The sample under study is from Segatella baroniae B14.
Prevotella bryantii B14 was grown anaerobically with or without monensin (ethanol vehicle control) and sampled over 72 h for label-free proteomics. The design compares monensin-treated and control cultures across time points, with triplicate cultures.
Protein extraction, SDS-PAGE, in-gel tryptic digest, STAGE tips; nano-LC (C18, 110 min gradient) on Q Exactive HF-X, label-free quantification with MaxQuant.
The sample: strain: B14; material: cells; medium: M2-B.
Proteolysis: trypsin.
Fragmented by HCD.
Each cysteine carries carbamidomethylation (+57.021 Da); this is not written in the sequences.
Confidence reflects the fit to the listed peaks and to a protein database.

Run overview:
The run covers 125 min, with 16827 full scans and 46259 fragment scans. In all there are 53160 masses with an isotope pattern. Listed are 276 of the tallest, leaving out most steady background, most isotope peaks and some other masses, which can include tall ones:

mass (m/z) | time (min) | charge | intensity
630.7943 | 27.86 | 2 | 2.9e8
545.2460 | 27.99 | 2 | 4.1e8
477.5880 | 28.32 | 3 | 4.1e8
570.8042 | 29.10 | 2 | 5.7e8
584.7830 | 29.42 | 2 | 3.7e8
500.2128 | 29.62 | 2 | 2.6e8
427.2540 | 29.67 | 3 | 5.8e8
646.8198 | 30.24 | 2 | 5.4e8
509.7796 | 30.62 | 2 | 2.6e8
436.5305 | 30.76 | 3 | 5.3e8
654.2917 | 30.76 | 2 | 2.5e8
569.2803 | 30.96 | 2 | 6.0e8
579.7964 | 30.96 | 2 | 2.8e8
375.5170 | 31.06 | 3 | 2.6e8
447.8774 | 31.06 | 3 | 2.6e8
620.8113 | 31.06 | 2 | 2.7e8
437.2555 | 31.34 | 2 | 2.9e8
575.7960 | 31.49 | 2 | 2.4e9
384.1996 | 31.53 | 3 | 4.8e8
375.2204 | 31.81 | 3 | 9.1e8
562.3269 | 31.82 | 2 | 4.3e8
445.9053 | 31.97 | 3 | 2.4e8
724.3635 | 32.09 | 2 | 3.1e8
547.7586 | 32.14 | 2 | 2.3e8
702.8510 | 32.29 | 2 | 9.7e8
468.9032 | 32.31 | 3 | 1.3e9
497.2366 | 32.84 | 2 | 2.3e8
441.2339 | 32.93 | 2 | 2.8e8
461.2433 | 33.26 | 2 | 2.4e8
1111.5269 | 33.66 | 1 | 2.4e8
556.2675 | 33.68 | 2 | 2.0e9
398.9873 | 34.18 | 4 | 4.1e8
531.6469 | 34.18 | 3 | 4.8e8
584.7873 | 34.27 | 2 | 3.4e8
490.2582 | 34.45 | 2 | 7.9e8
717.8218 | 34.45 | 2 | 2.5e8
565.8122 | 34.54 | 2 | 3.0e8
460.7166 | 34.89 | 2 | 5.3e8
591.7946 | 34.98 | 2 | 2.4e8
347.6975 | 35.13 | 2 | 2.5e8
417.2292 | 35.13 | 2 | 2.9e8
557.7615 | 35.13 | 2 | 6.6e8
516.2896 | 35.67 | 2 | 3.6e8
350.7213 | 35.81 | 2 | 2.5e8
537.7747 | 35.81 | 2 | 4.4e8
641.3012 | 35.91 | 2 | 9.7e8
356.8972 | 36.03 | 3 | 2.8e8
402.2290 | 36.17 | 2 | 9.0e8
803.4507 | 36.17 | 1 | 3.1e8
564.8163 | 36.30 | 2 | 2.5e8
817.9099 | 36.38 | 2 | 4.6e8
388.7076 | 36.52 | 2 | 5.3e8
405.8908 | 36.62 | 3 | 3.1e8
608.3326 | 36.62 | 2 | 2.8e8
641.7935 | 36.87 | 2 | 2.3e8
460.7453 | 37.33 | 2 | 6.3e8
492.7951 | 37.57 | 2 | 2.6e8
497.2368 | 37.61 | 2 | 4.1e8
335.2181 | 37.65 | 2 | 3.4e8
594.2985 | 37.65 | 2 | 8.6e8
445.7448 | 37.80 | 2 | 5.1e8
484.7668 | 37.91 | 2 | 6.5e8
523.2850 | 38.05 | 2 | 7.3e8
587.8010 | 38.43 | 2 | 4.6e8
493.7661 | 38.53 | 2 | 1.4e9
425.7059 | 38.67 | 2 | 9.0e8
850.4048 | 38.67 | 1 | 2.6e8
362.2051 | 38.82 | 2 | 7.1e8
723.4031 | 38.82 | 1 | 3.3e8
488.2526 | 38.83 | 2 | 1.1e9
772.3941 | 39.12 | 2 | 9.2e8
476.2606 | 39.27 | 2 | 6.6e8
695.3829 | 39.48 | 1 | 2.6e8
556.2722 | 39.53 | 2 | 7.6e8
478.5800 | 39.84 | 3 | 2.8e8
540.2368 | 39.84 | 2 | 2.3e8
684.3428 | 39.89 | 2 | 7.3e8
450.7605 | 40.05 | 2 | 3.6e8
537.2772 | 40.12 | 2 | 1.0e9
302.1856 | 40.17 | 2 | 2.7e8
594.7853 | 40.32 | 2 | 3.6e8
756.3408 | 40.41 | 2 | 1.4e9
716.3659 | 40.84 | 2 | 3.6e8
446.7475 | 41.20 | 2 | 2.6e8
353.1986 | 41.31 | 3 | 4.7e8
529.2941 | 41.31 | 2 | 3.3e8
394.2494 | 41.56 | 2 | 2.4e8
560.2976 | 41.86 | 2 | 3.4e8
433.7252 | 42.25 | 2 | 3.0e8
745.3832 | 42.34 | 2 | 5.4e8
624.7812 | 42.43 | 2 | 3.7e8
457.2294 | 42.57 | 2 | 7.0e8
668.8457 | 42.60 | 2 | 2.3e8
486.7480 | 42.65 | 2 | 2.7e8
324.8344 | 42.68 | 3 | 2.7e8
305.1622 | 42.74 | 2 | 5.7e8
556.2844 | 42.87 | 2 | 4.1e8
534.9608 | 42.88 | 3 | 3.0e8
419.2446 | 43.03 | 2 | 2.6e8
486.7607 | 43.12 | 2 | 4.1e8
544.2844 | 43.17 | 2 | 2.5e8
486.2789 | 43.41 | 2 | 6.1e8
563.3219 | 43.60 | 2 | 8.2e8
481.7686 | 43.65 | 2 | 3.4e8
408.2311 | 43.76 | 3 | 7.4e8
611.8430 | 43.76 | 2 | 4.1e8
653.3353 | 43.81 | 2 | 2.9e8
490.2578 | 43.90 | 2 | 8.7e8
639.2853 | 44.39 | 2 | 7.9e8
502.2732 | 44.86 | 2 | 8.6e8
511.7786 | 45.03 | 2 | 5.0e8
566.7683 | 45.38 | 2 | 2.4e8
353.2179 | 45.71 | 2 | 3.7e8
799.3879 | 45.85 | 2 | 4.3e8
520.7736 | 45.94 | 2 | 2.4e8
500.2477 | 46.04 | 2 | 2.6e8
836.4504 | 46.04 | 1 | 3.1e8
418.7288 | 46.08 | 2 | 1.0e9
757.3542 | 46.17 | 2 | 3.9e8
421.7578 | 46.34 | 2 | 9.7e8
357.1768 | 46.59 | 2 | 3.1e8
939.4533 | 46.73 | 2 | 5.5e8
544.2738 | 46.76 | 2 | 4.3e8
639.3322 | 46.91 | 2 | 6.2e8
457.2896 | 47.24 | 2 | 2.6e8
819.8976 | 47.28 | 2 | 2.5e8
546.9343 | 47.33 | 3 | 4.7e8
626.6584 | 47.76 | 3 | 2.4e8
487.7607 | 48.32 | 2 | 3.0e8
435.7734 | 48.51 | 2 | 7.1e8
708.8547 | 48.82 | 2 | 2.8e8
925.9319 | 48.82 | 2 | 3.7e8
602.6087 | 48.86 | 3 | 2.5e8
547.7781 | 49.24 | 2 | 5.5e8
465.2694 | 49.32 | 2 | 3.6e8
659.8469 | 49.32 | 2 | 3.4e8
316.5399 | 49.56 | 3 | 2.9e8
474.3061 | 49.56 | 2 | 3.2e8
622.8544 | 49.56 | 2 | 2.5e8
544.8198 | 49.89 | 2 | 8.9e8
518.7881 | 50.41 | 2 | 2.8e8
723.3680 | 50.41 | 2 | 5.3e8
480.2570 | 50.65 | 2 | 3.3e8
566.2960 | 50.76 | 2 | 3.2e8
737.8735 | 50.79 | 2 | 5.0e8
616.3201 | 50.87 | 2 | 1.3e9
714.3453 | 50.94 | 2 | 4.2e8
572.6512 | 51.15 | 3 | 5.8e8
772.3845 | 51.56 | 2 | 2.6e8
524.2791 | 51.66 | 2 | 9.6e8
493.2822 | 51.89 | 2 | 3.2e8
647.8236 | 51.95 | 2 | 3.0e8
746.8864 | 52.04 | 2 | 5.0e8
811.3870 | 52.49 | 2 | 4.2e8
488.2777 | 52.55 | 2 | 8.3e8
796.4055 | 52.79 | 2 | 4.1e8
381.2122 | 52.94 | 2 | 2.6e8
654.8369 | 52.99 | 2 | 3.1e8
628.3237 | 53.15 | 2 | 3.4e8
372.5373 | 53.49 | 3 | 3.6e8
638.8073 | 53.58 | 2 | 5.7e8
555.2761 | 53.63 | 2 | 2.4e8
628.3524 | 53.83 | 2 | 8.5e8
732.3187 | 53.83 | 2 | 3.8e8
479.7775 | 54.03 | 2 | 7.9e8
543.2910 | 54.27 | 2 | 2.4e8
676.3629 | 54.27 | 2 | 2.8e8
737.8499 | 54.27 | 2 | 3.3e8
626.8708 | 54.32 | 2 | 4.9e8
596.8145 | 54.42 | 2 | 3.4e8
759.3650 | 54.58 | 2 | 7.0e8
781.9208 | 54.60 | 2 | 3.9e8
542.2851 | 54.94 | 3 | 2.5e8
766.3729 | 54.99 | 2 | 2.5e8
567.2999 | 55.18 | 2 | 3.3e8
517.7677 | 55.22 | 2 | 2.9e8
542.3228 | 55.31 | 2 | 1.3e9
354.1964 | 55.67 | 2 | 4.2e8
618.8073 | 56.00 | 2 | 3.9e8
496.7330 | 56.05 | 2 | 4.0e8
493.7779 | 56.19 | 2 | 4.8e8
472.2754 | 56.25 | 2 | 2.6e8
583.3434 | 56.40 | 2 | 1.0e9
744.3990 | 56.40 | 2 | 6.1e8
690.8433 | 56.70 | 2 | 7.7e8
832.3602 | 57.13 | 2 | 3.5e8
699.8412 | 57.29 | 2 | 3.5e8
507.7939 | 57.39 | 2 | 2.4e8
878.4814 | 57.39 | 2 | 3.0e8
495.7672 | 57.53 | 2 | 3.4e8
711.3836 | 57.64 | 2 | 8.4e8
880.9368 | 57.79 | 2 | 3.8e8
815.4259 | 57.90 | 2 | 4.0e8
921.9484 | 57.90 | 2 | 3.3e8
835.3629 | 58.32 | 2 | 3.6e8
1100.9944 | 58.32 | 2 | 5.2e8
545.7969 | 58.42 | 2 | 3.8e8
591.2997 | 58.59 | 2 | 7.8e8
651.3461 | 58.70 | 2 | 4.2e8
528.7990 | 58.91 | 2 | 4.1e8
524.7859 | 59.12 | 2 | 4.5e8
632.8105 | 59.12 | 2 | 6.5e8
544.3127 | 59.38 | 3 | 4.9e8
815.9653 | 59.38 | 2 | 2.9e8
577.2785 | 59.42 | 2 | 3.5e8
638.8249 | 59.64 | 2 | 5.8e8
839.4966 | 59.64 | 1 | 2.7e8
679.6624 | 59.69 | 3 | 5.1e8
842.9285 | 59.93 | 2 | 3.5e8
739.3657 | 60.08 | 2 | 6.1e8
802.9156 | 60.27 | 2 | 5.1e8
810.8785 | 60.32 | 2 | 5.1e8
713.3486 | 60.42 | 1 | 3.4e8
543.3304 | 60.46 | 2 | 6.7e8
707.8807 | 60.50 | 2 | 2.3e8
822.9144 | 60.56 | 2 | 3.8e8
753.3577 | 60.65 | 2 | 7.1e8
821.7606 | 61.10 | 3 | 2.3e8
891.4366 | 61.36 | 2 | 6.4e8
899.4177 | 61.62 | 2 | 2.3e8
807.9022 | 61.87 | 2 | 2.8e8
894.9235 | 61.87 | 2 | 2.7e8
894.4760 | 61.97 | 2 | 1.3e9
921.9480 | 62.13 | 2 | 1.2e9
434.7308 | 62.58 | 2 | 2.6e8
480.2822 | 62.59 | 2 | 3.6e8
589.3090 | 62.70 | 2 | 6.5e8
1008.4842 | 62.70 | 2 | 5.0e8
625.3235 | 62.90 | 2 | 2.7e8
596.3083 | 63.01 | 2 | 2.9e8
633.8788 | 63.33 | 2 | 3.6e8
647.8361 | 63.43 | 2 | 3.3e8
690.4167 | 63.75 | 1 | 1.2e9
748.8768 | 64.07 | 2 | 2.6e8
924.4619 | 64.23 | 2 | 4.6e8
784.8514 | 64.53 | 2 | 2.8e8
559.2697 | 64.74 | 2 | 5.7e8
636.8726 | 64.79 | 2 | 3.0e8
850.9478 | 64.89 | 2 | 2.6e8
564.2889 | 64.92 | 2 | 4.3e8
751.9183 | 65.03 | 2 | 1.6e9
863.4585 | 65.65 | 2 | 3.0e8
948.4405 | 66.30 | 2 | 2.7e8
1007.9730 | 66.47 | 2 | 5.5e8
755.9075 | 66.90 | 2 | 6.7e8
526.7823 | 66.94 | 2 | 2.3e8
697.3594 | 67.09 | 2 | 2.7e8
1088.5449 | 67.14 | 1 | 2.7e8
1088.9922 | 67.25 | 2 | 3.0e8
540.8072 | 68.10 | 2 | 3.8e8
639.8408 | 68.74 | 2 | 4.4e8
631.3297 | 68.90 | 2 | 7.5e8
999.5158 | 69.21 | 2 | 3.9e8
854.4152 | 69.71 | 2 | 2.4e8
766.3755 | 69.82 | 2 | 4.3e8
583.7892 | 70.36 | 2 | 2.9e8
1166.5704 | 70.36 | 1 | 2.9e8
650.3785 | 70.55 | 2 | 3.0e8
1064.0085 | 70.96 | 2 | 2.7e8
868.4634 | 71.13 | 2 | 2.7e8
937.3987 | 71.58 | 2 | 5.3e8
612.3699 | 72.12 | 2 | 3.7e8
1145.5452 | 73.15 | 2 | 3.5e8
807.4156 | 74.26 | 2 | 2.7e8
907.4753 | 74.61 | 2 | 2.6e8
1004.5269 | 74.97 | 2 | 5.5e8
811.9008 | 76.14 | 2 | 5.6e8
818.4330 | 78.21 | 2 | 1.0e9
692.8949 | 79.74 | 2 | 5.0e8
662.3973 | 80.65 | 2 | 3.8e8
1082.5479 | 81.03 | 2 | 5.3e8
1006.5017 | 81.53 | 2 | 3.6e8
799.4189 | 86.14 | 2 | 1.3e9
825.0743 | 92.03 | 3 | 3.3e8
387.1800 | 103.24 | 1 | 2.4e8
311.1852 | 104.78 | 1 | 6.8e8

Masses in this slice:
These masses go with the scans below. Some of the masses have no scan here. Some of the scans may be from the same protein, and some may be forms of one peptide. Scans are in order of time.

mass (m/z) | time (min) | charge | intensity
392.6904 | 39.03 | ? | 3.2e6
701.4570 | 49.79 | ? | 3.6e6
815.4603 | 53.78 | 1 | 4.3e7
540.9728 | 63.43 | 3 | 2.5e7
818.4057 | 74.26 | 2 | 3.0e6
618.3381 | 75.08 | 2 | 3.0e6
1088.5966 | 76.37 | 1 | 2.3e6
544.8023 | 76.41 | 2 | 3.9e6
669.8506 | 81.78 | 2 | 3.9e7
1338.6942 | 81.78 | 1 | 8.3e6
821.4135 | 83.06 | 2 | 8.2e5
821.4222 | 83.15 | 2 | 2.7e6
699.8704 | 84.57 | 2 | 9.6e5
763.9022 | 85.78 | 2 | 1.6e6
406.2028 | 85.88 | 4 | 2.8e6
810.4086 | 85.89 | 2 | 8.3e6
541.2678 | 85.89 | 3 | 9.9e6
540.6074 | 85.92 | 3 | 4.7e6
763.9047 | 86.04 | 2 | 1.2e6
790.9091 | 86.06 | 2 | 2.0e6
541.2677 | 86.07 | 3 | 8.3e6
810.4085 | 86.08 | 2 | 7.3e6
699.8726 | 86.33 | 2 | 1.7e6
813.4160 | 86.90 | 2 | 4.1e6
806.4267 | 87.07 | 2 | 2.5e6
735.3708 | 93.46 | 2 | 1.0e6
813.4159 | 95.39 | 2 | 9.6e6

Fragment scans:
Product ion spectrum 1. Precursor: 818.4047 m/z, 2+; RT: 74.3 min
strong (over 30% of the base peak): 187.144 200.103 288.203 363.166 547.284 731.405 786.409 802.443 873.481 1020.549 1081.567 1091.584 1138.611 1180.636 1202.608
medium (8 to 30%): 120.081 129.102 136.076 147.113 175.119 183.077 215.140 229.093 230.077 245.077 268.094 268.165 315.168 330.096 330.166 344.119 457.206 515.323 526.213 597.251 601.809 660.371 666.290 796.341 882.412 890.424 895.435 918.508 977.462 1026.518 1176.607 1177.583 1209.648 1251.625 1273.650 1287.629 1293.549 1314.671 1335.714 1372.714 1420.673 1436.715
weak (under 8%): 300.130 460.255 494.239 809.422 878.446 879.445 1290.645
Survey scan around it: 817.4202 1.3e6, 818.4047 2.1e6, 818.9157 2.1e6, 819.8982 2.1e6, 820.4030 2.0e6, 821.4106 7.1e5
Proposed sequence: AQYAPIELIASYM[Oxidation]K, carrying a sodium ion in place of a proton (+21.982 Da) at an undetermined site - 0.40
Source protein: Putative immunoreactive 43 kDa antigen PG32 (PBR_2501, D8DZE1, Segatella baroniae), if the peptide is right
Labelled peaks: 129.102 -> y1-18; 136.076 -> Y immonium; 147.113 -> y1; 183.077 -> b2-17; 200.103 -> b2; 363.166 -> b3; 601.809 -> y10(2+); 786.409 -> parent-64(2+); 1138.611 -> y10-64; 1202.608 -> y10; 1209.648 -> y11-64; 1273.650 -> y11; 1372.714 -> y12-64; 1436.715 -> y12

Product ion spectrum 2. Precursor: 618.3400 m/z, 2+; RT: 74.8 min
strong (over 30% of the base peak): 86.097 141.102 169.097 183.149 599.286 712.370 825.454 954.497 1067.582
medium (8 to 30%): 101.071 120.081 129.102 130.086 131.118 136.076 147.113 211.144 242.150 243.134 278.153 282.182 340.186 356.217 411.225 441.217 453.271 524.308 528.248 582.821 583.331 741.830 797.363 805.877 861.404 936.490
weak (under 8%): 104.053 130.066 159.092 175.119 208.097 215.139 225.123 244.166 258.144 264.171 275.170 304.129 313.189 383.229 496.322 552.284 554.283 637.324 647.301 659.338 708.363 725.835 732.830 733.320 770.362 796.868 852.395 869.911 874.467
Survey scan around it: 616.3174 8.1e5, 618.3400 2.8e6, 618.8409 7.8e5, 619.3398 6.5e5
Proposed sequence: APIELIASYMK - 0.99
Source protein: Putative immunoreactive 43 kDa antigen PG32 (PBR_2501, D8DZE1, Segatella baroniae)
Labelled peaks: 86.097 -> L/I immonium; 104.053 -> M immonium; 129.102 -> y1-18; 130.086 -> y1-17; 136.076 -> Y immonium; 141.102 -> a2; 147.113 -> y1; 169.097 -> b2; 183.149 -> PI-28 internal; 211.144 -> PI internal; 215.139 -> IE-28 internal; 225.123 -> IE-18 internal; 243.134 -> IE internal; 264.171 -> b3-18; 278.153 -> y2; 282.182 -> b3; 340.186 -> PIE internal; 356.217 -> IEL internal; 383.229 -> a4; 411.225 -> b4; 441.217 -> y3; 453.271 -> PIEL internal; 524.308 -> b5; 528.248 -> y4; 582.821 -> y10(2+); 599.286 -> y5; 712.370 -> y6; 825.454 -> y7; 936.490 -> y8-18; 954.497 -> y8; 1067.582 -> y9

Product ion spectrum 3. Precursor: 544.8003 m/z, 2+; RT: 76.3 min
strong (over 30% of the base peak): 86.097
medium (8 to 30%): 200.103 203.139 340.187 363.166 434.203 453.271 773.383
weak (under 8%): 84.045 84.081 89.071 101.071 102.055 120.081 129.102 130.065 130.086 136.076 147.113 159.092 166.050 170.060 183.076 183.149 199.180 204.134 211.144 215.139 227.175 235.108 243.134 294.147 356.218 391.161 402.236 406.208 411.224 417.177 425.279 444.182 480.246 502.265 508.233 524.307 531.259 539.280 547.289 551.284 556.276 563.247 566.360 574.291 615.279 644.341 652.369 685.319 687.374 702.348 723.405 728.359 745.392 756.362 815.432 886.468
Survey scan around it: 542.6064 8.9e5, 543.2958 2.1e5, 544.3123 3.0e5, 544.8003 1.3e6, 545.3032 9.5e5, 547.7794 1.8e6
Proposed sequence: AQYAPIELIA - 0.99
Source protein: Putative immunoreactive 43 kDa antigen PG32 (PBR_2501, D8DZE1, Segatella baroniae)
Labelled peaks: 84.045 -> E-18 immonium; 86.097 -> L/I immonium; 101.071 -> Q immonium; 102.055 -> E immonium; 136.076 -> Y immonium; 183.076 -> b2-17; 183.149 -> PI-28 internal; 199.180 -> LI-28 internal; 200.103 -> b2; 203.139 -> y2; 211.144 -> PI internal; 215.139 -> IE-28 internal; 227.175 -> LI internal; 235.108 -> YA internal; 243.134 -> IE internal; 340.187 -> PIE internal; 356.218 -> IEL internal; 363.166 -> b3; 406.208 -> a4; 411.224 -> APIE internal; 417.177 -> b4-17; 434.203 -> b4; 453.271 -> PIEL internal; 531.259 -> b5; 644.341 -> b6; 745.392 -> a7; 756.362 -> b7-17; 773.383 -> b7; 886.468 -> b8

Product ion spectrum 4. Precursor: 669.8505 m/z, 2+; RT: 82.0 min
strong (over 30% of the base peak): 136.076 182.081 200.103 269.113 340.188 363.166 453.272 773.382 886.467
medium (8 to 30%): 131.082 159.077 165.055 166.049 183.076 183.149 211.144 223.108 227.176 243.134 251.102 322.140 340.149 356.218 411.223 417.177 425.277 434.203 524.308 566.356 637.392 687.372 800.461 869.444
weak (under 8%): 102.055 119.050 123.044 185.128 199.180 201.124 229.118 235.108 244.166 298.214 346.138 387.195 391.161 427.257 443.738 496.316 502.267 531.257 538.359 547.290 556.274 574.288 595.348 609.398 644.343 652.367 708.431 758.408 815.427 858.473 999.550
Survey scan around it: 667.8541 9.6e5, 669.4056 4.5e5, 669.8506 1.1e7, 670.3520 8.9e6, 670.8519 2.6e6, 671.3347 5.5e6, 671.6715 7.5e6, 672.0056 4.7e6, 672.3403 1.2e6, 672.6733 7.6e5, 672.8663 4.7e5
Relative to scan 3, the neutral mass is about 250.10 Da heavier. Shared peaks include scan 3's b2, b3, b4, b5, b6, b7 and b8.
Proposed sequence: AQYAPIELIASY - 0.99
Source protein: Putative immunoreactive 43 kDa antigen PG32 (PBR_2501, D8DZE1, Segatella baroniae)
Labelled peaks: 102.055 -> E immonium; 131.082 -> AS-28 internal; 136.076 -> Y immonium; 159.077 -> AS internal; 182.081 -> y1; 183.076 -> b2-17; 183.149 -> PI-28 internal; 185.128 -> IA internal; 199.180 -> LI-28 internal; 200.103 -> b2; 211.144 -> PI internal; 227.176 -> LI internal; 235.108 -> YA internal; 243.134 -> IE internal; 251.102 -> y2-18; 269.113 -> y2; 298.214 -> LIA internal; 322.140 -> y3-18; 340.149 -> y3; 340.188 -> PIE internal; 346.138 -> b3-17; 356.218 -> IEL internal; 363.166 -> b3; 411.223 -> APIE internal; 417.177 -> b4-17; 427.257 -> ELIA internal; 434.203 -> b4; 453.272 -> PIEL internal; 531.257 -> b5; 566.356 -> PIELI internal; 637.392 -> PIELIA internal; 644.343 -> b6; 773.382 -> b7; 858.473 -> a8; 869.444 -> b8-17; 886.467 -> b8; 999.550 -> b9

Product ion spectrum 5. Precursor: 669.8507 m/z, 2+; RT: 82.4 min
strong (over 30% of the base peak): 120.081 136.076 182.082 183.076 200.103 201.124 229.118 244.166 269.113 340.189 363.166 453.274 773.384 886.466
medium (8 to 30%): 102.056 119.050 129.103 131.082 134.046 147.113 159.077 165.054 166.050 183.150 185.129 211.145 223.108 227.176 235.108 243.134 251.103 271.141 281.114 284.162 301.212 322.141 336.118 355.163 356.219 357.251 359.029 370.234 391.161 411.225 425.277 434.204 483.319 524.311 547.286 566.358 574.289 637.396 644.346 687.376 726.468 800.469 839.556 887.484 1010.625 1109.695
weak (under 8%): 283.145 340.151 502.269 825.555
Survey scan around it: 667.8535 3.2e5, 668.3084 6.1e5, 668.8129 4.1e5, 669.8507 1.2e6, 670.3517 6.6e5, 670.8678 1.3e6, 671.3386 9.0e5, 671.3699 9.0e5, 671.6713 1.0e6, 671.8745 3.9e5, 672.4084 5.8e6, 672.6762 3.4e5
The same precursor as scan 4 and at about the same time. Recurring here: that scan's b3, b4, b6, b7, b8, y1, y2 and y3.
Proposed sequence: AQYAPIELIASY - 0.99
Source protein: Putative immunoreactive 43 kDa antigen PG32 (PBR_2501, D8DZE1, Segatella baroniae)
Labelled peaks: 102.056 -> E immonium; 136.076 -> Y immonium; 182.082 -> y1; 183.076 -> b2-17; 200.103 -> b2; 251.103 -> y2-18; 269.113 -> y2; 322.141 -> y3-18; 340.151 -> y3; 340.189 -> PIE internal; 356.219 -> IEL internal; 363.166 -> b3; 411.225 -> APIE internal; 434.204 -> b4; 453.274 -> PIEL internal; 566.358 -> PIELI internal; 637.396 -> PIELIA internal; 644.346 -> b6; 773.384 -> b7; 886.466 -> b8; 887.484 -> y8-18

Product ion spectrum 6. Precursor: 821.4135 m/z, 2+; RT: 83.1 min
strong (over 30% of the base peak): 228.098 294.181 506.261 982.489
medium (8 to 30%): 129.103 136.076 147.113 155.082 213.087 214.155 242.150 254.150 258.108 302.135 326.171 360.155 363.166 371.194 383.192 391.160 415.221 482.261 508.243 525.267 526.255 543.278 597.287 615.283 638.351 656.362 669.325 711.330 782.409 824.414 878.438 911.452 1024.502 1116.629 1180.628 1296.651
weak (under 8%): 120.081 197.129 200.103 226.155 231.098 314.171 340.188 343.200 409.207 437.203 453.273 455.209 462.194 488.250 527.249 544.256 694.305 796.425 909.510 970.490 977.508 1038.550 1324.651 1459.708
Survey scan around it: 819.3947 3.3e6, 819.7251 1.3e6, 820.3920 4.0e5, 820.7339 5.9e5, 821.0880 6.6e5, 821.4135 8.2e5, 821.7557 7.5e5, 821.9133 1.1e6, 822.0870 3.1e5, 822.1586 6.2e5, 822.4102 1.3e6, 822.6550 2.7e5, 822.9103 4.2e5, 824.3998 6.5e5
Proposed sequence: [Formyl]-AQYAPIELIASYM[Oxidation]K - 0.40
Source protein: Putative immunoreactive 43 kDa antigen PG32 (PBR_2501, D8DZE1, Segatella baroniae), if the peptide is right
Labelled peaks: 129.103 -> y1-18; 136.076 -> Y immonium; 147.113 -> y1; 200.103 -> a2; 228.098 -> b2; 340.188 -> PIE internal; 363.166 -> a3; 391.160 -> b3; 453.273 -> PIEL internal; 462.194 -> b4; 615.283 -> y5; 824.414 -> y7-17; 970.490 -> y8; 1116.629 -> y10-64; 1180.628 -> y10

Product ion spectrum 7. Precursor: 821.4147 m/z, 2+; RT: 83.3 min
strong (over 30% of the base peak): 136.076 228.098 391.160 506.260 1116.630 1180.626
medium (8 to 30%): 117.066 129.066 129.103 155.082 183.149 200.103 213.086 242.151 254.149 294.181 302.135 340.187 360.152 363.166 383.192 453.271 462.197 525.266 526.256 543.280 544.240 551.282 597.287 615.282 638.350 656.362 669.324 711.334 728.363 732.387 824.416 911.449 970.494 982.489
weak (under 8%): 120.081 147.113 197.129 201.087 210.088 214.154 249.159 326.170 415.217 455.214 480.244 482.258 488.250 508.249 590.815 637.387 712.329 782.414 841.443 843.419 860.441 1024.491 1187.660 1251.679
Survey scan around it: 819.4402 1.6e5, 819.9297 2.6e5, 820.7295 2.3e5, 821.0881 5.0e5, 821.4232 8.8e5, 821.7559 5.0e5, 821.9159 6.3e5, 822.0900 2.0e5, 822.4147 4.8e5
Proposed sequence: [Formyl]-AQYAPIELIASYM[Oxidation]K - 0.90
Source protein: Putative immunoreactive 43 kDa antigen PG32 (PBR_2501, D8DZE1, Segatella baroniae)
Labelled peaks: 129.103 -> y1-18; 136.076 -> Y immonium; 147.113 -> y1; 200.103 -> a2; 210.088 -> b2-18; 228.098 -> b2; 340.187 -> PIE internal; 363.166 -> a3; 391.160 -> b3; 453.271 -> PIEL internal; 462.197 -> b4; 480.244 -> y4-64; 544.240 -> y4; 551.282 -> y5-64; 590.815 -> y10(2+); 615.282 -> y5; 637.387 -> PIELIA internal; 711.334 -> y6-17; 728.363 -> y6; 824.416 -> y7-17; 841.443 -> y7; 970.494 -> y8; 1116.630 -> y10-64; 1180.626 -> y10; 1187.660 -> y11-64

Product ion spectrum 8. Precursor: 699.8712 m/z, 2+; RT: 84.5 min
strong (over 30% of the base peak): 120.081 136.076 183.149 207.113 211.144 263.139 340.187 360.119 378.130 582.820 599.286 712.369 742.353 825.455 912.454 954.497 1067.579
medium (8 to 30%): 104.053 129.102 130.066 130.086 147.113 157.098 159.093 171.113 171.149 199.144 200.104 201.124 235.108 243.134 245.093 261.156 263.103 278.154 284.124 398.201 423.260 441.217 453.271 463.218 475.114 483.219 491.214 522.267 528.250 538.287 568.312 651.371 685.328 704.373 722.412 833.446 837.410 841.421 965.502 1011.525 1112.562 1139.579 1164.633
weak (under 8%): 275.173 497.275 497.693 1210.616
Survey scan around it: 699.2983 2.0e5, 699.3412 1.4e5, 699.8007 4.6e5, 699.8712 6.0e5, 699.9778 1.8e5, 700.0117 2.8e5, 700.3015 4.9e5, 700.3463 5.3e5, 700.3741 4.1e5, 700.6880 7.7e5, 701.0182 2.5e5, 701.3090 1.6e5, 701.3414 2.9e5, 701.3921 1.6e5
Compared with scan 2, this peptide measures about 163.06 Da heavier. Recurring here: scan 2's y3, y4, y5, y6, y7, y8, y9 and y10(2+).
Proposed sequence: YAPIELIASYMK - 0.99
Source protein: Putative immunoreactive 43 kDa antigen PG32 (PBR_2501, D8DZE1, Segatella baroniae)
Labelled peaks: 104.053 -> M immonium; 129.102 -> y1-18; 130.086 -> y1-17; 136.076 -> Y immonium; 147.113 -> y1; 207.113 -> a2; 235.108 -> b2; 278.154 -> y2; 340.187 -> PIE internal; 441.217 -> y3; 453.271 -> PIEL internal; 528.250 -> y4; 582.820 -> y10(2+); 599.286 -> y5; 712.369 -> y6; 825.455 -> y7; 954.497 -> y8; 1067.579 -> y9; 1164.633 -> y10

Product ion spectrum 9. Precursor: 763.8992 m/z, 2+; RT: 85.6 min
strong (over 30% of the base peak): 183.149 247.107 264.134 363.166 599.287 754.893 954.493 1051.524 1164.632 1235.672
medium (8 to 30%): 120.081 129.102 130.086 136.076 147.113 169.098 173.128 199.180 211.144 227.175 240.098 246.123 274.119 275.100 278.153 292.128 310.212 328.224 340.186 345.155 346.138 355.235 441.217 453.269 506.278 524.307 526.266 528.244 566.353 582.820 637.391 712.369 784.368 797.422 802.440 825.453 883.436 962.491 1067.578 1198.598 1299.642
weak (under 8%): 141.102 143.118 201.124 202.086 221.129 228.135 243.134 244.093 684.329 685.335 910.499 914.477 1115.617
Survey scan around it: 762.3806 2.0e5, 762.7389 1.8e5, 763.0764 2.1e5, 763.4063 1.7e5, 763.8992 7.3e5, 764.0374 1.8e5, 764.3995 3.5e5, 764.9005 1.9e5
Relative to scan 8, this peptide measures about 128.06 Da heavier. Recurring here: that scan's y4, y5, y6, y7, y8, y9, y10 and y10(2+). Shifted by that mass: that scan's b2 to 363.166 (b3 here).
Proposed sequence: QYAPIELIASYMK - 0.99
Source protein: Putative immunoreactive 43 kDa antigen PG32 (PBR_2501, D8DZE1, Segatella baroniae)
Labelled peaks: 129.102 -> y1-18; 130.086 -> y1-17; 136.076 -> Y immonium; 141.102 -> AP-28 internal; 147.113 -> y1; 169.098 -> AP internal; 183.149 -> PI-28 internal; 199.180 -> LI-28 internal; 211.144 -> PI internal; 227.175 -> LI internal; 243.134 -> IE internal; 264.134 -> a2; 274.119 -> b2-18; 275.100 -> b2-17; 278.153 -> y2; 292.128 -> b2; 340.186 -> PIE internal; 345.155 -> b3-18; 346.138 -> b3-17; 363.166 -> b3; 441.217 -> y3; 453.269 -> PIEL internal; 528.244 -> y4; 566.353 -> PIELI internal; 582.820 -> y10(2+); 599.287 -> y5; 637.391 -> PIELIA internal; 684.329 -> b6-18; 712.369 -> y6; 754.893 -> parent-18(2+); 797.422 -> b7-18; 825.453 -> y7; 910.499 -> b8-18; 954.493 -> y8; 1067.578 -> y9; 1164.632 -> y10; 1235.672 -> y11

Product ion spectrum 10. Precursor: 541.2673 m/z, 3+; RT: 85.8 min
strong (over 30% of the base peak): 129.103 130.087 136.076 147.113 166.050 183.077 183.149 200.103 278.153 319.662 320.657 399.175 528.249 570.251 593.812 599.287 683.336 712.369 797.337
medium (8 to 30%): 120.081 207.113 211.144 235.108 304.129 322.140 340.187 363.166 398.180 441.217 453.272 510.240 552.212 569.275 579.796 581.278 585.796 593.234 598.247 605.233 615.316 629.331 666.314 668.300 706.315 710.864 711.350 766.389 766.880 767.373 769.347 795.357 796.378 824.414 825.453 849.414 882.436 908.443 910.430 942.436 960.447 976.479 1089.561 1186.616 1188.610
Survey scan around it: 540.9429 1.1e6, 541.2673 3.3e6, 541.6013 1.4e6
Against scan 9, the neutral mass is about 95.00 Da heavier. Recurring here: scan 9's y1, y2, y3, y4, y5, y6 and y7.
Proposed sequence: AQYAPIELIASYMK + an aluminium ion in place of three protons (+23.958 Da) (site open) - 0.90
Source protein: Putative immunoreactive 43 kDa antigen PG32 (PBR_2501, D8DZE1, Segatella baroniae)
Labelled peaks: 129.103 -> y1-18; 130.087 -> y1-17; 136.076 -> Y immonium; 147.113 -> y1; 183.077 -> b2-17; 183.149 -> PI-28 internal; 200.103 -> b2; 207.113 -> YA-28 internal; 211.144 -> PI internal; 235.108 -> YA internal; 278.153 -> y2; 304.129 -> ASY-18 internal; 322.140 -> ASY internal; 363.166 -> b3; 441.217 -> y3; 510.240 -> y4-18; 528.249 -> y4; 581.278 -> y5-18; 585.796 -> y10-18(2+); 599.287 -> y5; 712.369 -> y6; 766.880 -> y13-18(2+); 767.373 -> y13-17(2+); 769.347 -> a7; 797.337 -> b7; 825.453 -> y7; 882.436 -> a8; 910.430 -> b8; 960.447 -> y8-18

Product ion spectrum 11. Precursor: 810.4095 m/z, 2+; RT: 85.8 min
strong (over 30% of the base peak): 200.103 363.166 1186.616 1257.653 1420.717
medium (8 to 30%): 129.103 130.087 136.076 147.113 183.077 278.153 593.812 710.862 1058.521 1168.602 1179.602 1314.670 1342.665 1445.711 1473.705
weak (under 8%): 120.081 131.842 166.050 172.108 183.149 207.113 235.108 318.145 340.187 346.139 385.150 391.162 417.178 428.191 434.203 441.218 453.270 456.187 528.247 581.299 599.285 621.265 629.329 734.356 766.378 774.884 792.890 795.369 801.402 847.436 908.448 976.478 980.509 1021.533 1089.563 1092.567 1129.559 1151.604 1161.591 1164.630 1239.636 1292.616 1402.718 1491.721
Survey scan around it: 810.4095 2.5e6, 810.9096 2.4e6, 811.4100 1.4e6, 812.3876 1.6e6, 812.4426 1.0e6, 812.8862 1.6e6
Relative to scan 10, the neutral mass is about 1.98 Da lighter. Shared peaks include that scan's b2, b3, y1, y2, y3, y4 and y5. Shifted by that mass: that scan's b7 to 795.369, b8 to 908.448.
Proposed sequence: AQYAPIELIASYMK plus a sodium ion in place of a proton (+21.982 Da), site not determined - 0.90
Source protein: Putative immunoreactive 43 kDa antigen PG32 (PBR_2501, D8DZE1, Segatella baroniae)
Labelled peaks: 129.103 -> y1-18; 130.087 -> y1-17; 136.076 -> Y immonium; 147.113 -> y1; 172.108 -> a2; 183.077 -> b2-17; 200.103 -> b2; 207.113 -> YA-28 internal; 235.108 -> YA internal; 278.153 -> y2; 346.139 -> b3-17; 363.166 -> b3; 417.178 -> b4-17; 434.203 -> b4; 441.218 -> y3; 528.247 -> y4; 593.812 -> y10(2+); 599.285 -> y5; 629.329 -> y11(2+); 710.862 -> y12(2+); 766.378 -> y13-17(2+); 774.884 -> y13(2+); 795.369 -> b7; 801.402 -> parent-18(2+); 908.448 -> b8; 976.478 -> y8; 1021.533 -> b9; 1089.563 -> y9; 1092.567 -> b10; 1151.604 -> a11; 1161.591 -> b11-18; 1168.602 -> y10-18; 1179.602 -> b11; 1186.616 -> y10; 1239.636 -> y11-18; 1257.653 -> y11; 1314.670 -> a12; 1342.665 -> b12; 1402.718 -> y12-18; 1420.717 -> y12; 1445.711 -> a13; 1473.705 -> b13

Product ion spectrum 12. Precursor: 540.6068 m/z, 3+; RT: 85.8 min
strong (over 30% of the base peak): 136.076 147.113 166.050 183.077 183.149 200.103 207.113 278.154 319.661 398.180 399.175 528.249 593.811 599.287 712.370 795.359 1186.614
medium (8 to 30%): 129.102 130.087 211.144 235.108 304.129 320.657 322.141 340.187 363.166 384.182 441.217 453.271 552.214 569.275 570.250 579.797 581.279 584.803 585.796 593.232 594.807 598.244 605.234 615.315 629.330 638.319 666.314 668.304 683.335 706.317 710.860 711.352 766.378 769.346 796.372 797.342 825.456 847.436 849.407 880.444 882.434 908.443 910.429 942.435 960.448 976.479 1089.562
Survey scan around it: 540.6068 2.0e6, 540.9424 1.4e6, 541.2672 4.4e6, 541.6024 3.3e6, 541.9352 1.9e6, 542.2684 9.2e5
Same neutral mass as scan 11, in a different charge state and at about the same time. The peaks in common include that scan's y4, y5, y8, y9, y10, y10(2+), y11(2+) and y12(2+).
Proposed sequence: AQYAPIELIASYMK plus a sodium ion in place of a proton (+21.982 Da), site not determined - 0.90
Source protein: Putative immunoreactive 43 kDa antigen PG32 (PBR_2501, D8DZE1, Segatella baroniae)
Labelled peaks: 129.102 -> y1-18; 130.087 -> y1-17; 136.076 -> Y immonium; 147.113 -> y1; 183.077 -> b2-17; 183.149 -> PI-28 internal; 200.103 -> b2; 207.113 -> YA-28 internal; 211.144 -> PI internal; 235.108 -> YA internal; 278.154 -> y2; 304.129 -> ASY-18 internal; 322.141 -> ASY internal; 363.166 -> b3; 441.217 -> y3; 528.249 -> y4; 581.279 -> y5-18; 584.803 -> y10-18(2+); 593.811 -> y10(2+); 599.287 -> y5; 629.330 -> y11(2+); 710.860 -> y12(2+); 712.370 -> y6; 766.378 -> y13-17(2+); 795.359 -> b7; 825.456 -> y7; 908.443 -> b8; 976.479 -> y8; 1089.562 -> y9; 1186.614 -> y10

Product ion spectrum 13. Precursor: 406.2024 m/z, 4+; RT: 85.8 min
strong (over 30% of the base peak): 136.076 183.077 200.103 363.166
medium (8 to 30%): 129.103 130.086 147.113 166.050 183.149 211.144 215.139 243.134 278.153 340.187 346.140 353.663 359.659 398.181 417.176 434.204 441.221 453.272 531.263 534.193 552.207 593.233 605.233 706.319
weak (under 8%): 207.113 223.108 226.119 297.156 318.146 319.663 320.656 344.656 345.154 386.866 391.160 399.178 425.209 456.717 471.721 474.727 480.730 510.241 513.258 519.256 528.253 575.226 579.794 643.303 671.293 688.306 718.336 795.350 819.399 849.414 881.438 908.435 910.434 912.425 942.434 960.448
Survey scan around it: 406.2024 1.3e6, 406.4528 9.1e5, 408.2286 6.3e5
The same neutral mass and time as scan 10, whose b2, b3, b8, y2, y3 and y4 recur. So this is probably the same peptide, though this scan can't settle it alone.
Proposed sequence: unknown

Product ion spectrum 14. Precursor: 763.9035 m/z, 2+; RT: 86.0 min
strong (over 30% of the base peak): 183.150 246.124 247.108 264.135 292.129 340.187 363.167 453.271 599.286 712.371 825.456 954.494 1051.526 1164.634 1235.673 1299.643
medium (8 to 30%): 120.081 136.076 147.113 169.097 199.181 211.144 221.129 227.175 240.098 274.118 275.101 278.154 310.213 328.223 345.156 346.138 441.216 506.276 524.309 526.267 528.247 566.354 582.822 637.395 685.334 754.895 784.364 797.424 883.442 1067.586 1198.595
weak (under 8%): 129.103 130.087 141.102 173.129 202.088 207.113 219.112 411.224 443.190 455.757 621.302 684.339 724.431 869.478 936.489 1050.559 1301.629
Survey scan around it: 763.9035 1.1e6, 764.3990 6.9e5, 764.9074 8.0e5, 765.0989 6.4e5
Same precursor as scan 9 and at about the same time. Shared peaks include scan 9's y5, y6, y7, y8, y9, y10, y10(2+) and y11.
Proposed sequence: QYAPIELIASYMK - 0.99
Source protein: Putative immunoreactive 43 kDa antigen PG32 (PBR_2501, D8DZE1, Segatella baroniae)
Labelled peaks: 129.103 -> y1-18; 130.087 -> y1-17; 136.076 -> Y immonium; 141.102 -> AP-28 internal; 147.113 -> y1; 169.097 -> AP internal; 183.150 -> PI-28 internal; 199.181 -> LI-28 internal; 211.144 -> PI internal; 227.175 -> LI internal; 264.135 -> a2; 274.118 -> b2-18; 275.101 -> b2-17; 278.154 -> y2; 292.129 -> b2; 340.187 -> PIE internal; 345.156 -> b3-18; 346.138 -> b3-17; 363.167 -> b3; 411.224 -> APIE internal; 441.216 -> y3; 443.190 -> b4-17; 453.271 -> PIEL internal; 528.247 -> y4; 566.354 -> PIELI internal; 582.822 -> y10(2+); 599.286 -> y5; 637.395 -> PIELIA internal; 684.339 -> b6-18; 712.371 -> y6; 754.895 -> parent-18(2+); 797.424 -> b7-18; 825.456 -> y7; 936.489 -> y8-18; 954.494 -> y8; 1050.559 -> y9-17; 1067.586 -> y9; 1164.634 -> y10; 1235.673 -> y11

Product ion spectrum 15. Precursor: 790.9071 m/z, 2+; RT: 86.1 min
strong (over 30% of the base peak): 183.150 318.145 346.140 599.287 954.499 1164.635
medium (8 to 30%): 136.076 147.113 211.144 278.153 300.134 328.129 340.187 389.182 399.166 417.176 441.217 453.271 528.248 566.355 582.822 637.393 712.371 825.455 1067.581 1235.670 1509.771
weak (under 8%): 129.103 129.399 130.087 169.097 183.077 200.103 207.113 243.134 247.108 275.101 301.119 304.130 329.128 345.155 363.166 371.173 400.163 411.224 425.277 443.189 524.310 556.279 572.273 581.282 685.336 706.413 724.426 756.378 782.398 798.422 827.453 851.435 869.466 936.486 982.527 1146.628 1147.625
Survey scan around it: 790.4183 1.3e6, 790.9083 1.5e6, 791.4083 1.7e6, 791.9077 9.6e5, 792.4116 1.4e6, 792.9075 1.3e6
Against scan 12, this peptide measures about 39.00 Da lighter. The peaks in common include that scan's y1, y2, y3, y4, y5, y6 and y7.
Proposed sequence: AQ[Ammonia-loss]YAPIELIASYMK - 0.55
Source protein: Putative immunoreactive 43 kDa antigen PG32 (PBR_2501, D8DZE1, Segatella baroniae), if the peptide is right
Labelled peaks: 129.103 -> y1-18; 130.087 -> y1-17; 136.076 -> Y immonium; 147.113 -> y1; 169.097 -> AP internal; 183.077 -> b2; 183.150 -> PI-28 internal; 211.144 -> PI internal; 243.134 -> IE internal; 247.108 -> Q[Ammonia-loss]Y-28 internal; 275.101 -> Q[Ammonia-loss]Y internal; 278.153 -> y2; 318.145 -> a3; 328.129 -> b3-18; 340.187 -> PIE internal; 346.140 -> b3; 389.182 -> a4; 399.166 -> b4-18; 411.224 -> APIE internal; 417.176 -> b4; 441.217 -> y3; 453.271 -> PIEL internal; 528.248 -> y4; 566.355 -> PIELI internal; 581.282 -> y5-18; 582.822 -> y10(2+); 599.287 -> y5; 637.393 -> PIELIA internal; 712.371 -> y6; 782.398 -> parent-17(2+); 825.455 -> y7; 851.435 -> b8-18; 936.486 -> y8-18; 954.499 -> y8; 982.527 -> b9; 1067.581 -> y9; 1146.628 -> y10-18; 1147.625 -> y10-18 iso1; 1164.635 -> y10; 1235.670 -> y11; 1509.771 -> y13

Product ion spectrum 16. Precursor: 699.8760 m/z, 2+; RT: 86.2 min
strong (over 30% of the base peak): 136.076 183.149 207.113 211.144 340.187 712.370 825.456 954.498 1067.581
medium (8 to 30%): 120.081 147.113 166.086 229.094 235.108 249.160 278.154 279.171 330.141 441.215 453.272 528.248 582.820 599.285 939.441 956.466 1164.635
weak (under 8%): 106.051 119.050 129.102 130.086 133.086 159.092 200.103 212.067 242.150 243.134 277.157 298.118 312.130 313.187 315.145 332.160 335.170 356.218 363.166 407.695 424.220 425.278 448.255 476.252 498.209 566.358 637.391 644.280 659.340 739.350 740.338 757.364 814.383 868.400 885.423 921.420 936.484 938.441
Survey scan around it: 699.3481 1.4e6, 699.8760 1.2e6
Same precursor as scan 8, but 2 min later. The peaks in common include that scan's y4, y5, y6, y7, y8, y9, y10 and y10(2+).
Proposed sequence: YAPIELIASYMK - 0.90
Source protein: Putative immunoreactive 43 kDa antigen PG32 (PBR_2501, D8DZE1, Segatella baroniae)
Labelled peaks: 129.102 -> y1-18; 130.086 -> y1-17; 136.076 -> Y immonium; 147.113 -> y1; 183.149 -> PI-28 internal; 207.113 -> a2; 211.144 -> PI internal; 235.108 -> b2; 243.134 -> IE internal; 278.154 -> y2; 332.160 -> b3; 340.187 -> PIE internal; 356.218 -> IEL internal; 441.215 -> y3; 453.272 -> PIEL internal; 528.248 -> y4; 566.358 -> PIELI internal; 582.820 -> y10(2+); 599.285 -> y5; 637.391 -> PIELIA internal; 712.370 -> y6; 825.456 -> y7; 936.484 -> y8-18; 954.498 -> y8; 1067.581 -> y9; 1164.635 -> y10

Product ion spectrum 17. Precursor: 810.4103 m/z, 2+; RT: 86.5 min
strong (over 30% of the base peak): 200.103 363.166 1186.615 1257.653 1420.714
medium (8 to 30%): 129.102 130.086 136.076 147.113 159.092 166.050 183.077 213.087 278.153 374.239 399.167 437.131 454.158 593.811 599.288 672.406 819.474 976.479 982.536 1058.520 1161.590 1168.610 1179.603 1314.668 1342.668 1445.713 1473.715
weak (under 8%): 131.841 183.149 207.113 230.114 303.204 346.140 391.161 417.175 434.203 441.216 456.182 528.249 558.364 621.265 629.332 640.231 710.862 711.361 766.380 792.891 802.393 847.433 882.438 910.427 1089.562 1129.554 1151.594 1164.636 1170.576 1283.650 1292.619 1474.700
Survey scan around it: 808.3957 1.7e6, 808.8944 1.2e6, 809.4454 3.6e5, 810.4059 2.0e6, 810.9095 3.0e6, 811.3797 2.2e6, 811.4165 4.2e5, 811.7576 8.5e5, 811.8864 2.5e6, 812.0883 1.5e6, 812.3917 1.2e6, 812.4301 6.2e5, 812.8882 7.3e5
The same precursor as scan 11. Recurring here: that scan's y8, y9, y10, y10(2+), y11, y11(2+), y12 and y12(2+).
Proposed sequence: AQYAPIELIASYMK with a sodium ion in place of a proton (+21.982 Da); the site is not settled - 0.90
Source protein: Putative immunoreactive 43 kDa antigen PG32 (PBR_2501, D8DZE1, Segatella baroniae)
Labelled peaks: 129.102 -> y1-18; 130.086 -> y1-17; 136.076 -> Y immonium; 147.113 -> y1; 183.077 -> b2-17; 200.103 -> b2; 278.153 -> y2; 346.140 -> b3-17; 363.166 -> b3; 417.175 -> b4-17; 434.203 -> b4; 441.216 -> y3; 528.249 -> y4; 593.811 -> y10(2+); 599.288 -> y5; 629.332 -> y11(2+); 710.862 -> y12(2+); 711.361 -> y12(2+) iso1; 766.380 -> y13-17(2+); 976.479 -> y8; 1089.562 -> y9; 1161.590 -> b11-18; 1168.610 -> y10-18; 1179.603 -> b11; 1186.615 -> y10; 1257.653 -> y11; 1314.668 -> a12; 1342.668 -> b12; 1420.714 -> y12; 1445.713 -> a13; 1473.715 -> b13

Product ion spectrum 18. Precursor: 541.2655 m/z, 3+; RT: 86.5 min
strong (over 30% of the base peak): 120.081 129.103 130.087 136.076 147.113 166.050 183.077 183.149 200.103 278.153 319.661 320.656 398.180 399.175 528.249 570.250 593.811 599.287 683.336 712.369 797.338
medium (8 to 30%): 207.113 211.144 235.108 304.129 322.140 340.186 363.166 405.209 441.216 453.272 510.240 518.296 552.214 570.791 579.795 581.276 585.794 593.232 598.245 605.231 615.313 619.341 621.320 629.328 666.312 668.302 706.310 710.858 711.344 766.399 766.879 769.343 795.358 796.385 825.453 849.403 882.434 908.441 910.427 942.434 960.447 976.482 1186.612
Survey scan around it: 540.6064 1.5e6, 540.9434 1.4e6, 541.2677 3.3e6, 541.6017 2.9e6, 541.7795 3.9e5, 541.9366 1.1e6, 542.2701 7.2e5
Same precursor as scan 10. The peaks in common include scan 10's b8, y1, y2, y3, y4, y5, y6 and y7.
Proposed sequence: AQYAPIELIASYMK and an aluminium ion in place of three protons (+23.958 Da), position not fixed by the fragments - 0.90
Source protein: Putative immunoreactive 43 kDa antigen PG32 (PBR_2501, D8DZE1, Segatella baroniae)
Labelled peaks: 129.103 -> y1-18; 130.087 -> y1-17; 136.076 -> Y immonium; 147.113 -> y1; 183.077 -> b2-17; 183.149 -> PI-28 internal; 200.103 -> b2; 207.113 -> YA-28 internal; 211.144 -> PI internal; 235.108 -> YA internal; 278.153 -> y2; 304.129 -> ASY-18 internal; 322.140 -> ASY internal; 363.166 -> b3; 441.216 -> y3; 510.240 -> y4-18; 528.249 -> y4; 581.276 -> y5-18; 585.794 -> y10-18(2+); 599.287 -> y5; 712.369 -> y6; 766.879 -> y13-18(2+); 769.343 -> a7; 797.338 -> b7; 825.453 -> y7; 882.434 -> a8; 910.427 -> b8; 960.447 -> y8-18

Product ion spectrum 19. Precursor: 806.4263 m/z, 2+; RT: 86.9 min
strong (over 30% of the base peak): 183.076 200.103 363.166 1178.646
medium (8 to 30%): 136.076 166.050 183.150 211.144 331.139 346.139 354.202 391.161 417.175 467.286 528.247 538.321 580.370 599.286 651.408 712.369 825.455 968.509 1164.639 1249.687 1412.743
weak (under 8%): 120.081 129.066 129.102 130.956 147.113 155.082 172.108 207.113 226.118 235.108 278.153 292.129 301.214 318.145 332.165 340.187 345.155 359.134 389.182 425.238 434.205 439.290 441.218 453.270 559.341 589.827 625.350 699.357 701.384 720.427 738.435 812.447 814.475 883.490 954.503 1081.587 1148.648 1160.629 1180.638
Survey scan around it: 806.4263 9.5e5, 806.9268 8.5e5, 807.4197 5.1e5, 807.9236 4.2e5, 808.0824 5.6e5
Compared with scan 12, this peptide measures about 7.96 Da lighter. Shared peaks include scan 12's b3, y1, y2, y3, y4, y5, y6 and y7. Moved by the same mass, divided by the ion's charge: that scan's y8 to 968.509, y9 to 1081.587, y10 to 1178.646, y10(2+) to 589.827, y11(2+) to 625.350.
Proposed sequence: AQYAPIE[Methyl]LIASYMK - 0.90
Source protein: Putative immunoreactive 43 kDa antigen PG32 (PBR_2501, D8DZE1, Segatella baroniae)
Labelled peaks: 129.102 -> y1-18; 136.076 -> Y immonium; 147.113 -> y1; 172.108 -> a2; 183.076 -> b2-17; 183.150 -> PI-28 internal; 200.103 -> b2; 207.113 -> YA-28 internal; 211.144 -> PI internal; 235.108 -> YA internal; 278.153 -> y2; 292.129 -> QY internal; 345.155 -> b3-18; 346.139 -> b3-17; 354.202 -> PIE[Methyl] internal; 363.166 -> b3; 417.175 -> b4-17; 425.238 -> APIE[Methyl] internal; 434.205 -> b4; 441.218 -> y3; 467.286 -> PIE[Methyl]L internal; 528.247 -> y4; 580.370 -> PIE[Methyl]LI internal; 589.827 -> y10(2+); 599.286 -> y5; 625.350 -> y11(2+); 651.408 -> PIE[Methyl]LIA internal; 712.369 -> y6; 825.455 -> y7; 968.509 -> y8; 1081.587 -> y9; 1160.629 -> y10-18; 1178.646 -> y10; 1249.687 -> y11; 1412.743 -> y12

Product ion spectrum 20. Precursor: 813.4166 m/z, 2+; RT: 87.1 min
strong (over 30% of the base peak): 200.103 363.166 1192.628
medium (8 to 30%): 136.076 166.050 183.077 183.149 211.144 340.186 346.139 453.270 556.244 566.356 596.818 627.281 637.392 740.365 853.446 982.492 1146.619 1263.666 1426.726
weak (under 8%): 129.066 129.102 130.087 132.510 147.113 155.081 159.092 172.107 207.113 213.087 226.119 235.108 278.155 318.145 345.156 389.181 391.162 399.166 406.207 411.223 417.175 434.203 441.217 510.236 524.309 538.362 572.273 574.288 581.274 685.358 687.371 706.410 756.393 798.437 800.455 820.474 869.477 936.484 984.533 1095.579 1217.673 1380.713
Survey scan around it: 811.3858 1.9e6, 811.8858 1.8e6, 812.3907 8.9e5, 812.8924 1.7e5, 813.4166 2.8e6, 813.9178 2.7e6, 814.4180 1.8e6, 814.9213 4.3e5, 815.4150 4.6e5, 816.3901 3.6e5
Against scan 10, the neutral mass is about 4.04 Da heavier. Recurring here: that scan's b2, b3, y1, y2 and y3.
Proposed sequence: AQYAPIELIAS[Formyl]YMK - 0.90
Source protein: Putative immunoreactive 43 kDa antigen PG32 (PBR_2501, D8DZE1, Segatella baroniae)
Labelled peaks: 129.102 -> y1-18; 130.087 -> y1-17; 136.076 -> Y immonium; 147.113 -> y1; 172.107 -> a2; 183.077 -> b2-17; 183.149 -> PI-28 internal; 200.103 -> b2; 207.113 -> YA-28 internal; 211.144 -> PI internal; 235.108 -> YA internal; 278.155 -> y2; 340.186 -> PIE internal; 345.156 -> b3-18; 346.139 -> b3-17; 363.166 -> b3; 406.207 -> a4; 411.223 -> APIE internal; 417.175 -> b4-17; 434.203 -> b4; 441.217 -> y3; 453.270 -> PIEL internal; 556.244 -> y4; 566.356 -> PIELI internal; 596.818 -> y10(2+); 627.281 -> y5; 637.392 -> PIELIA internal; 740.365 -> y6; 853.446 -> y7; 982.492 -> y8; 1095.579 -> y9; 1192.628 -> y10; 1263.666 -> y11; 1426.726 -> y12

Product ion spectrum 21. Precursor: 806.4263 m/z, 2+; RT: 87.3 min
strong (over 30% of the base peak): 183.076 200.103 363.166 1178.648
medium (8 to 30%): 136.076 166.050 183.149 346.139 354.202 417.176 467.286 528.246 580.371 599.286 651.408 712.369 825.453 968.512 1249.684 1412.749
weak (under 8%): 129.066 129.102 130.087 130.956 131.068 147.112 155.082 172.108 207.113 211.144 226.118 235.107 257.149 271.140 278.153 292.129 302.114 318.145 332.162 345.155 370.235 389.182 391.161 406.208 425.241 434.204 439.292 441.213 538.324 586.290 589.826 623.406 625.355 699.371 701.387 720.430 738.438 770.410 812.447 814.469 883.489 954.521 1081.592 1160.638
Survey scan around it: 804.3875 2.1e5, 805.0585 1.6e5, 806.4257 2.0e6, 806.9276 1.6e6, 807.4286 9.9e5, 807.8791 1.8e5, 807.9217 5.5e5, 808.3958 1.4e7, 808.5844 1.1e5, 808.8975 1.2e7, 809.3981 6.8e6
Same precursor as scan 19 and at about the same time. Shared peaks include that scan's y6, y7, y8, y9, y10, y10(2+), y11 and y12.
Proposed sequence: AQYAPIE[Methyl]LIASYMK - 0.90
Source protein: Putative immunoreactive 43 kDa antigen PG32 (PBR_2501, D8DZE1, Segatella baroniae)
Labelled peaks: 129.102 -> y1-18; 130.087 -> y1-17; 136.076 -> Y immonium; 147.112 -> y1; 172.108 -> a2; 183.076 -> b2-17; 183.149 -> PI-28 internal; 200.103 -> b2; 207.113 -> YA-28 internal; 211.144 -> PI internal; 235.107 -> YA internal; 257.149 -> IE[Methyl] internal; 278.153 -> y2; 292.129 -> QY internal; 332.162 -> YAP internal; 345.155 -> b3-18; 346.139 -> b3-17; 354.202 -> PIE[Methyl] internal; 363.166 -> b3; 370.235 -> IE[Methyl]L internal; 406.208 -> a4; 417.176 -> b4-17; 425.241 -> APIE[Methyl] internal; 434.204 -> b4; 441.213 -> y3; 467.286 -> PIE[Methyl]L internal; 528.246 -> y4; 580.371 -> PIE[Methyl]LI internal; 589.826 -> y10(2+); 599.286 -> y5; 651.408 -> PIE[Methyl]LIA internal; 712.369 -> y6; 825.453 -> y7; 968.512 -> y8; 1081.592 -> y9; 1160.638 -> y10-18; 1178.648 -> y10; 1249.684 -> y11; 1412.749 -> y12

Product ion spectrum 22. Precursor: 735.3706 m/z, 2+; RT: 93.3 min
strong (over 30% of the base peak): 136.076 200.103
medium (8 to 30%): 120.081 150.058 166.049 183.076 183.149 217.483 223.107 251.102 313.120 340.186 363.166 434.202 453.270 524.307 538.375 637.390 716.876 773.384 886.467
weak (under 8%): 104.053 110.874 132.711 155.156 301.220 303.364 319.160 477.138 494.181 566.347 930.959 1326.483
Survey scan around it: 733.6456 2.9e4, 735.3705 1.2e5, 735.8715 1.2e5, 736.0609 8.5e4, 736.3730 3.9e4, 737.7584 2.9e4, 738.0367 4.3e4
Against scan 5, this peptide measures about 131.04 Da heavier. The peaks in common include that scan's b2, b3, b4, b7 and b8. Shifted by that mass: scan 5's y1 to 313.120 (y2 here).
Proposed sequence: AQYAPIELIASYM - 0.99
Source protein: Putative immunoreactive 43 kDa antigen PG32 (PBR_2501, D8DZE1, Segatella baroniae)
Labelled peaks: 104.053 -> M immonium; 136.076 -> Y immonium; 150.058 -> y1; 183.076 -> b2-17; 200.103 -> b2; 223.107 -> SY-28 internal; 251.102 -> SY internal; 313.120 -> y2; 340.186 -> PIE internal; 363.166 -> b3; 434.202 -> b4; 453.270 -> PIEL internal; 637.390 -> PIELIA internal; 773.384 -> b7; 886.467 -> b8

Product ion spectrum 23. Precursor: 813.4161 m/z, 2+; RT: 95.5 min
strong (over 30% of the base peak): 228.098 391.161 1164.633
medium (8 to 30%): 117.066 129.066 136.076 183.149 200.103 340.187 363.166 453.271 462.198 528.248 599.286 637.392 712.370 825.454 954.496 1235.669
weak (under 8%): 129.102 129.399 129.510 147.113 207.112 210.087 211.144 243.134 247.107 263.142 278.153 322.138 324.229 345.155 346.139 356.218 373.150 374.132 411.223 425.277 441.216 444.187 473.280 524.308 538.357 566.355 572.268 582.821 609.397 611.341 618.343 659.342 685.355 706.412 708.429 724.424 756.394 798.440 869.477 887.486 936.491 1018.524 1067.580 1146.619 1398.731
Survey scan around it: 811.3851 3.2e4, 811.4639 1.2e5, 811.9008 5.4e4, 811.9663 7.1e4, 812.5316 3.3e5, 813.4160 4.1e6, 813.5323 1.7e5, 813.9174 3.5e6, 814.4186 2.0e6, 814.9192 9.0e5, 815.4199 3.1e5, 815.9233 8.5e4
Same precursor as scan 20, but 8 min later. A modification may sit on another residue here, which would move the fragments between the two sites. The peaks in common include scan 20's y1, y2 and y3.
Proposed sequence: [Formyl]-AQYAPIELIASYMK - 0.75
Source protein: Putative immunoreactive 43 kDa antigen PG32 (PBR_2501, D8DZE1, Segatella baroniae), if the peptide is right
Labelled peaks: 129.102 -> y1-18; 136.076 -> Y immonium; 147.113 -> y1; 183.149 -> PI-28 internal; 200.103 -> a2; 210.087 -> b2-18; 211.144 -> PI internal; 228.098 -> b2; 243.134 -> IE internal; 278.153 -> y2; 322.138 -> ASY internal; 340.187 -> PIE internal; 356.218 -> IEL internal; 363.166 -> a3; 373.150 -> b3-18; 374.132 -> b3-17; 391.161 -> b3; 411.223 -> APIE internal; 441.216 -> y3; 444.187 -> b4-18; 453.271 -> PIEL internal; 462.198 -> b4; 528.248 -> y4; 566.355 -> PIELI internal; 582.821 -> y10(2+); 599.286 -> y5; 618.343 -> y11(2+); 637.392 -> PIELIA internal; 712.370 -> y6; 825.454 -> y7; 936.491 -> y8-18; 954.496 -> y8; 1067.580 -> y9; 1146.619 -> y10-18; 1164.633 -> y10; 1235.669 -> y11; 1398.731 -> y12

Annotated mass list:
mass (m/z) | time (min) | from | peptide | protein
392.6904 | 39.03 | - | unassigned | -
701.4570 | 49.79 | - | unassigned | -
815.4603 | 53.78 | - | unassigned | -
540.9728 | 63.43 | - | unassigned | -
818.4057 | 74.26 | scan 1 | AQYAPIELIASYM[Oxidation]K plus a sodium ion in place of a proton (+21.982 Da), site not determined (only a guess) | Putative immunoreactive 43 kDa antigen PG32 (D8DZE1), if the peptide is right
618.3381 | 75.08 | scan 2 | APIELIASYMK | Putative immunoreactive 43 kDa antigen PG32 (D8DZE1)
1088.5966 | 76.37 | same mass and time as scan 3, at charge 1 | AQYAPIELIA | Putative immunoreactive 43 kDa antigen PG32 (D8DZE1)
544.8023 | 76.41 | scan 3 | AQYAPIELIA | Putative immunoreactive 43 kDa antigen PG32 (D8DZE1)
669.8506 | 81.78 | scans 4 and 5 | AQYAPIELIASY | Putative immunoreactive 43 kDa antigen PG32 (D8DZE1)
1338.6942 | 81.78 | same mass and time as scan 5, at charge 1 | AQYAPIELIASY | Putative immunoreactive 43 kDa antigen PG32 (D8DZE1)
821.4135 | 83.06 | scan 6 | [Formyl]-AQYAPIELIASYM[Oxidation]K (only a guess) | Putative immunoreactive 43 kDa antigen PG32 (D8DZE1), if the peptide is right
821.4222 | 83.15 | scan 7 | [Formyl]-AQYAPIELIASYM[Oxidation]K | Putative immunoreactive 43 kDa antigen PG32 (D8DZE1)
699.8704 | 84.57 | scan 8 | YAPIELIASYMK | Putative immunoreactive 43 kDa antigen PG32 (D8DZE1)
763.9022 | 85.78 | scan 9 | QYAPIELIASYMK | Putative immunoreactive 43 kDa antigen PG32 (D8DZE1)
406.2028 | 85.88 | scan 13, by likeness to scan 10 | AQYAPIELIASYMK plus an aluminium ion in place of three protons (+23.958 Da), site not determined | Putative immunoreactive 43 kDa antigen PG32 (D8DZE1)
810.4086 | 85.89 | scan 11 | AQYAPIELIASYMK with a sodium ion in place of a proton (+21.982 Da); the site is not settled | Putative immunoreactive 43 kDa antigen PG32 (D8DZE1)
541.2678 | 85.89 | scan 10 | AQYAPIELIASYMK + an aluminium ion in place of three protons (+23.958 Da) (site open) | Putative immunoreactive 43 kDa antigen PG32 (D8DZE1)
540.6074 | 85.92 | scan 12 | AQYAPIELIASYMK with a sodium ion in place of a proton (+21.982 Da); the site is not settled | Putative immunoreactive 43 kDa antigen PG32 (D8DZE1)
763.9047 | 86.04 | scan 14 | QYAPIELIASYMK | Putative immunoreactive 43 kDa antigen PG32 (D8DZE1)
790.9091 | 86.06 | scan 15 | AQ[Ammonia-loss]YAPIELIASYMK (uncertain) | Putative immunoreactive 43 kDa antigen PG32 (D8DZE1), if the peptide is right
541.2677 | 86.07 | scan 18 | AQYAPIELIASYMK with an aluminium ion in place of three protons (+23.958 Da) (unlocalised) | Putative immunoreactive 43 kDa antigen PG32 (D8DZE1)
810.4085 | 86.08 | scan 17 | AQYAPIELIASYMK + a sodium ion in place of a proton (+21.982 Da) (site open) | Putative immunoreactive 43 kDa antigen PG32 (D8DZE1)
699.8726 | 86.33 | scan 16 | YAPIELIASYMK | Putative immunoreactive 43 kDa antigen PG32 (D8DZE1)
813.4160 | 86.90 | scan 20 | AQYAPIELIAS[Formyl]YMK | Putative immunoreactive 43 kDa antigen PG32 (D8DZE1)
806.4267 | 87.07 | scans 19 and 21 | AQYAPIE[Methyl]LIASYMK | Putative immunoreactive 43 kDa antigen PG32 (D8DZE1)
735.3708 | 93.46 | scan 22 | AQYAPIELIASYM | Putative immunoreactive 43 kDa antigen PG32 (D8DZE1)
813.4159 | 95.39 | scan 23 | [Formyl]-AQYAPIELIASYMK (uncertain) | Putative immunoreactive 43 kDa antigen PG32 (D8DZE1), if the peptide is right

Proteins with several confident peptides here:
- Scans 2, 3, 4, 5, 7, 8, 9, 10, 11, 12, 14, 16, 17, 18, 19, 20, 21 and 22: 7 peptides of Putative immunoreactive 43 kDa antigen PG32 (PBR_2501, D8DZE1, Segatella baroniae). These scans cover residues 288-301 of its 378 residues. Scans 1, 6, 15 and 23 may belong here too.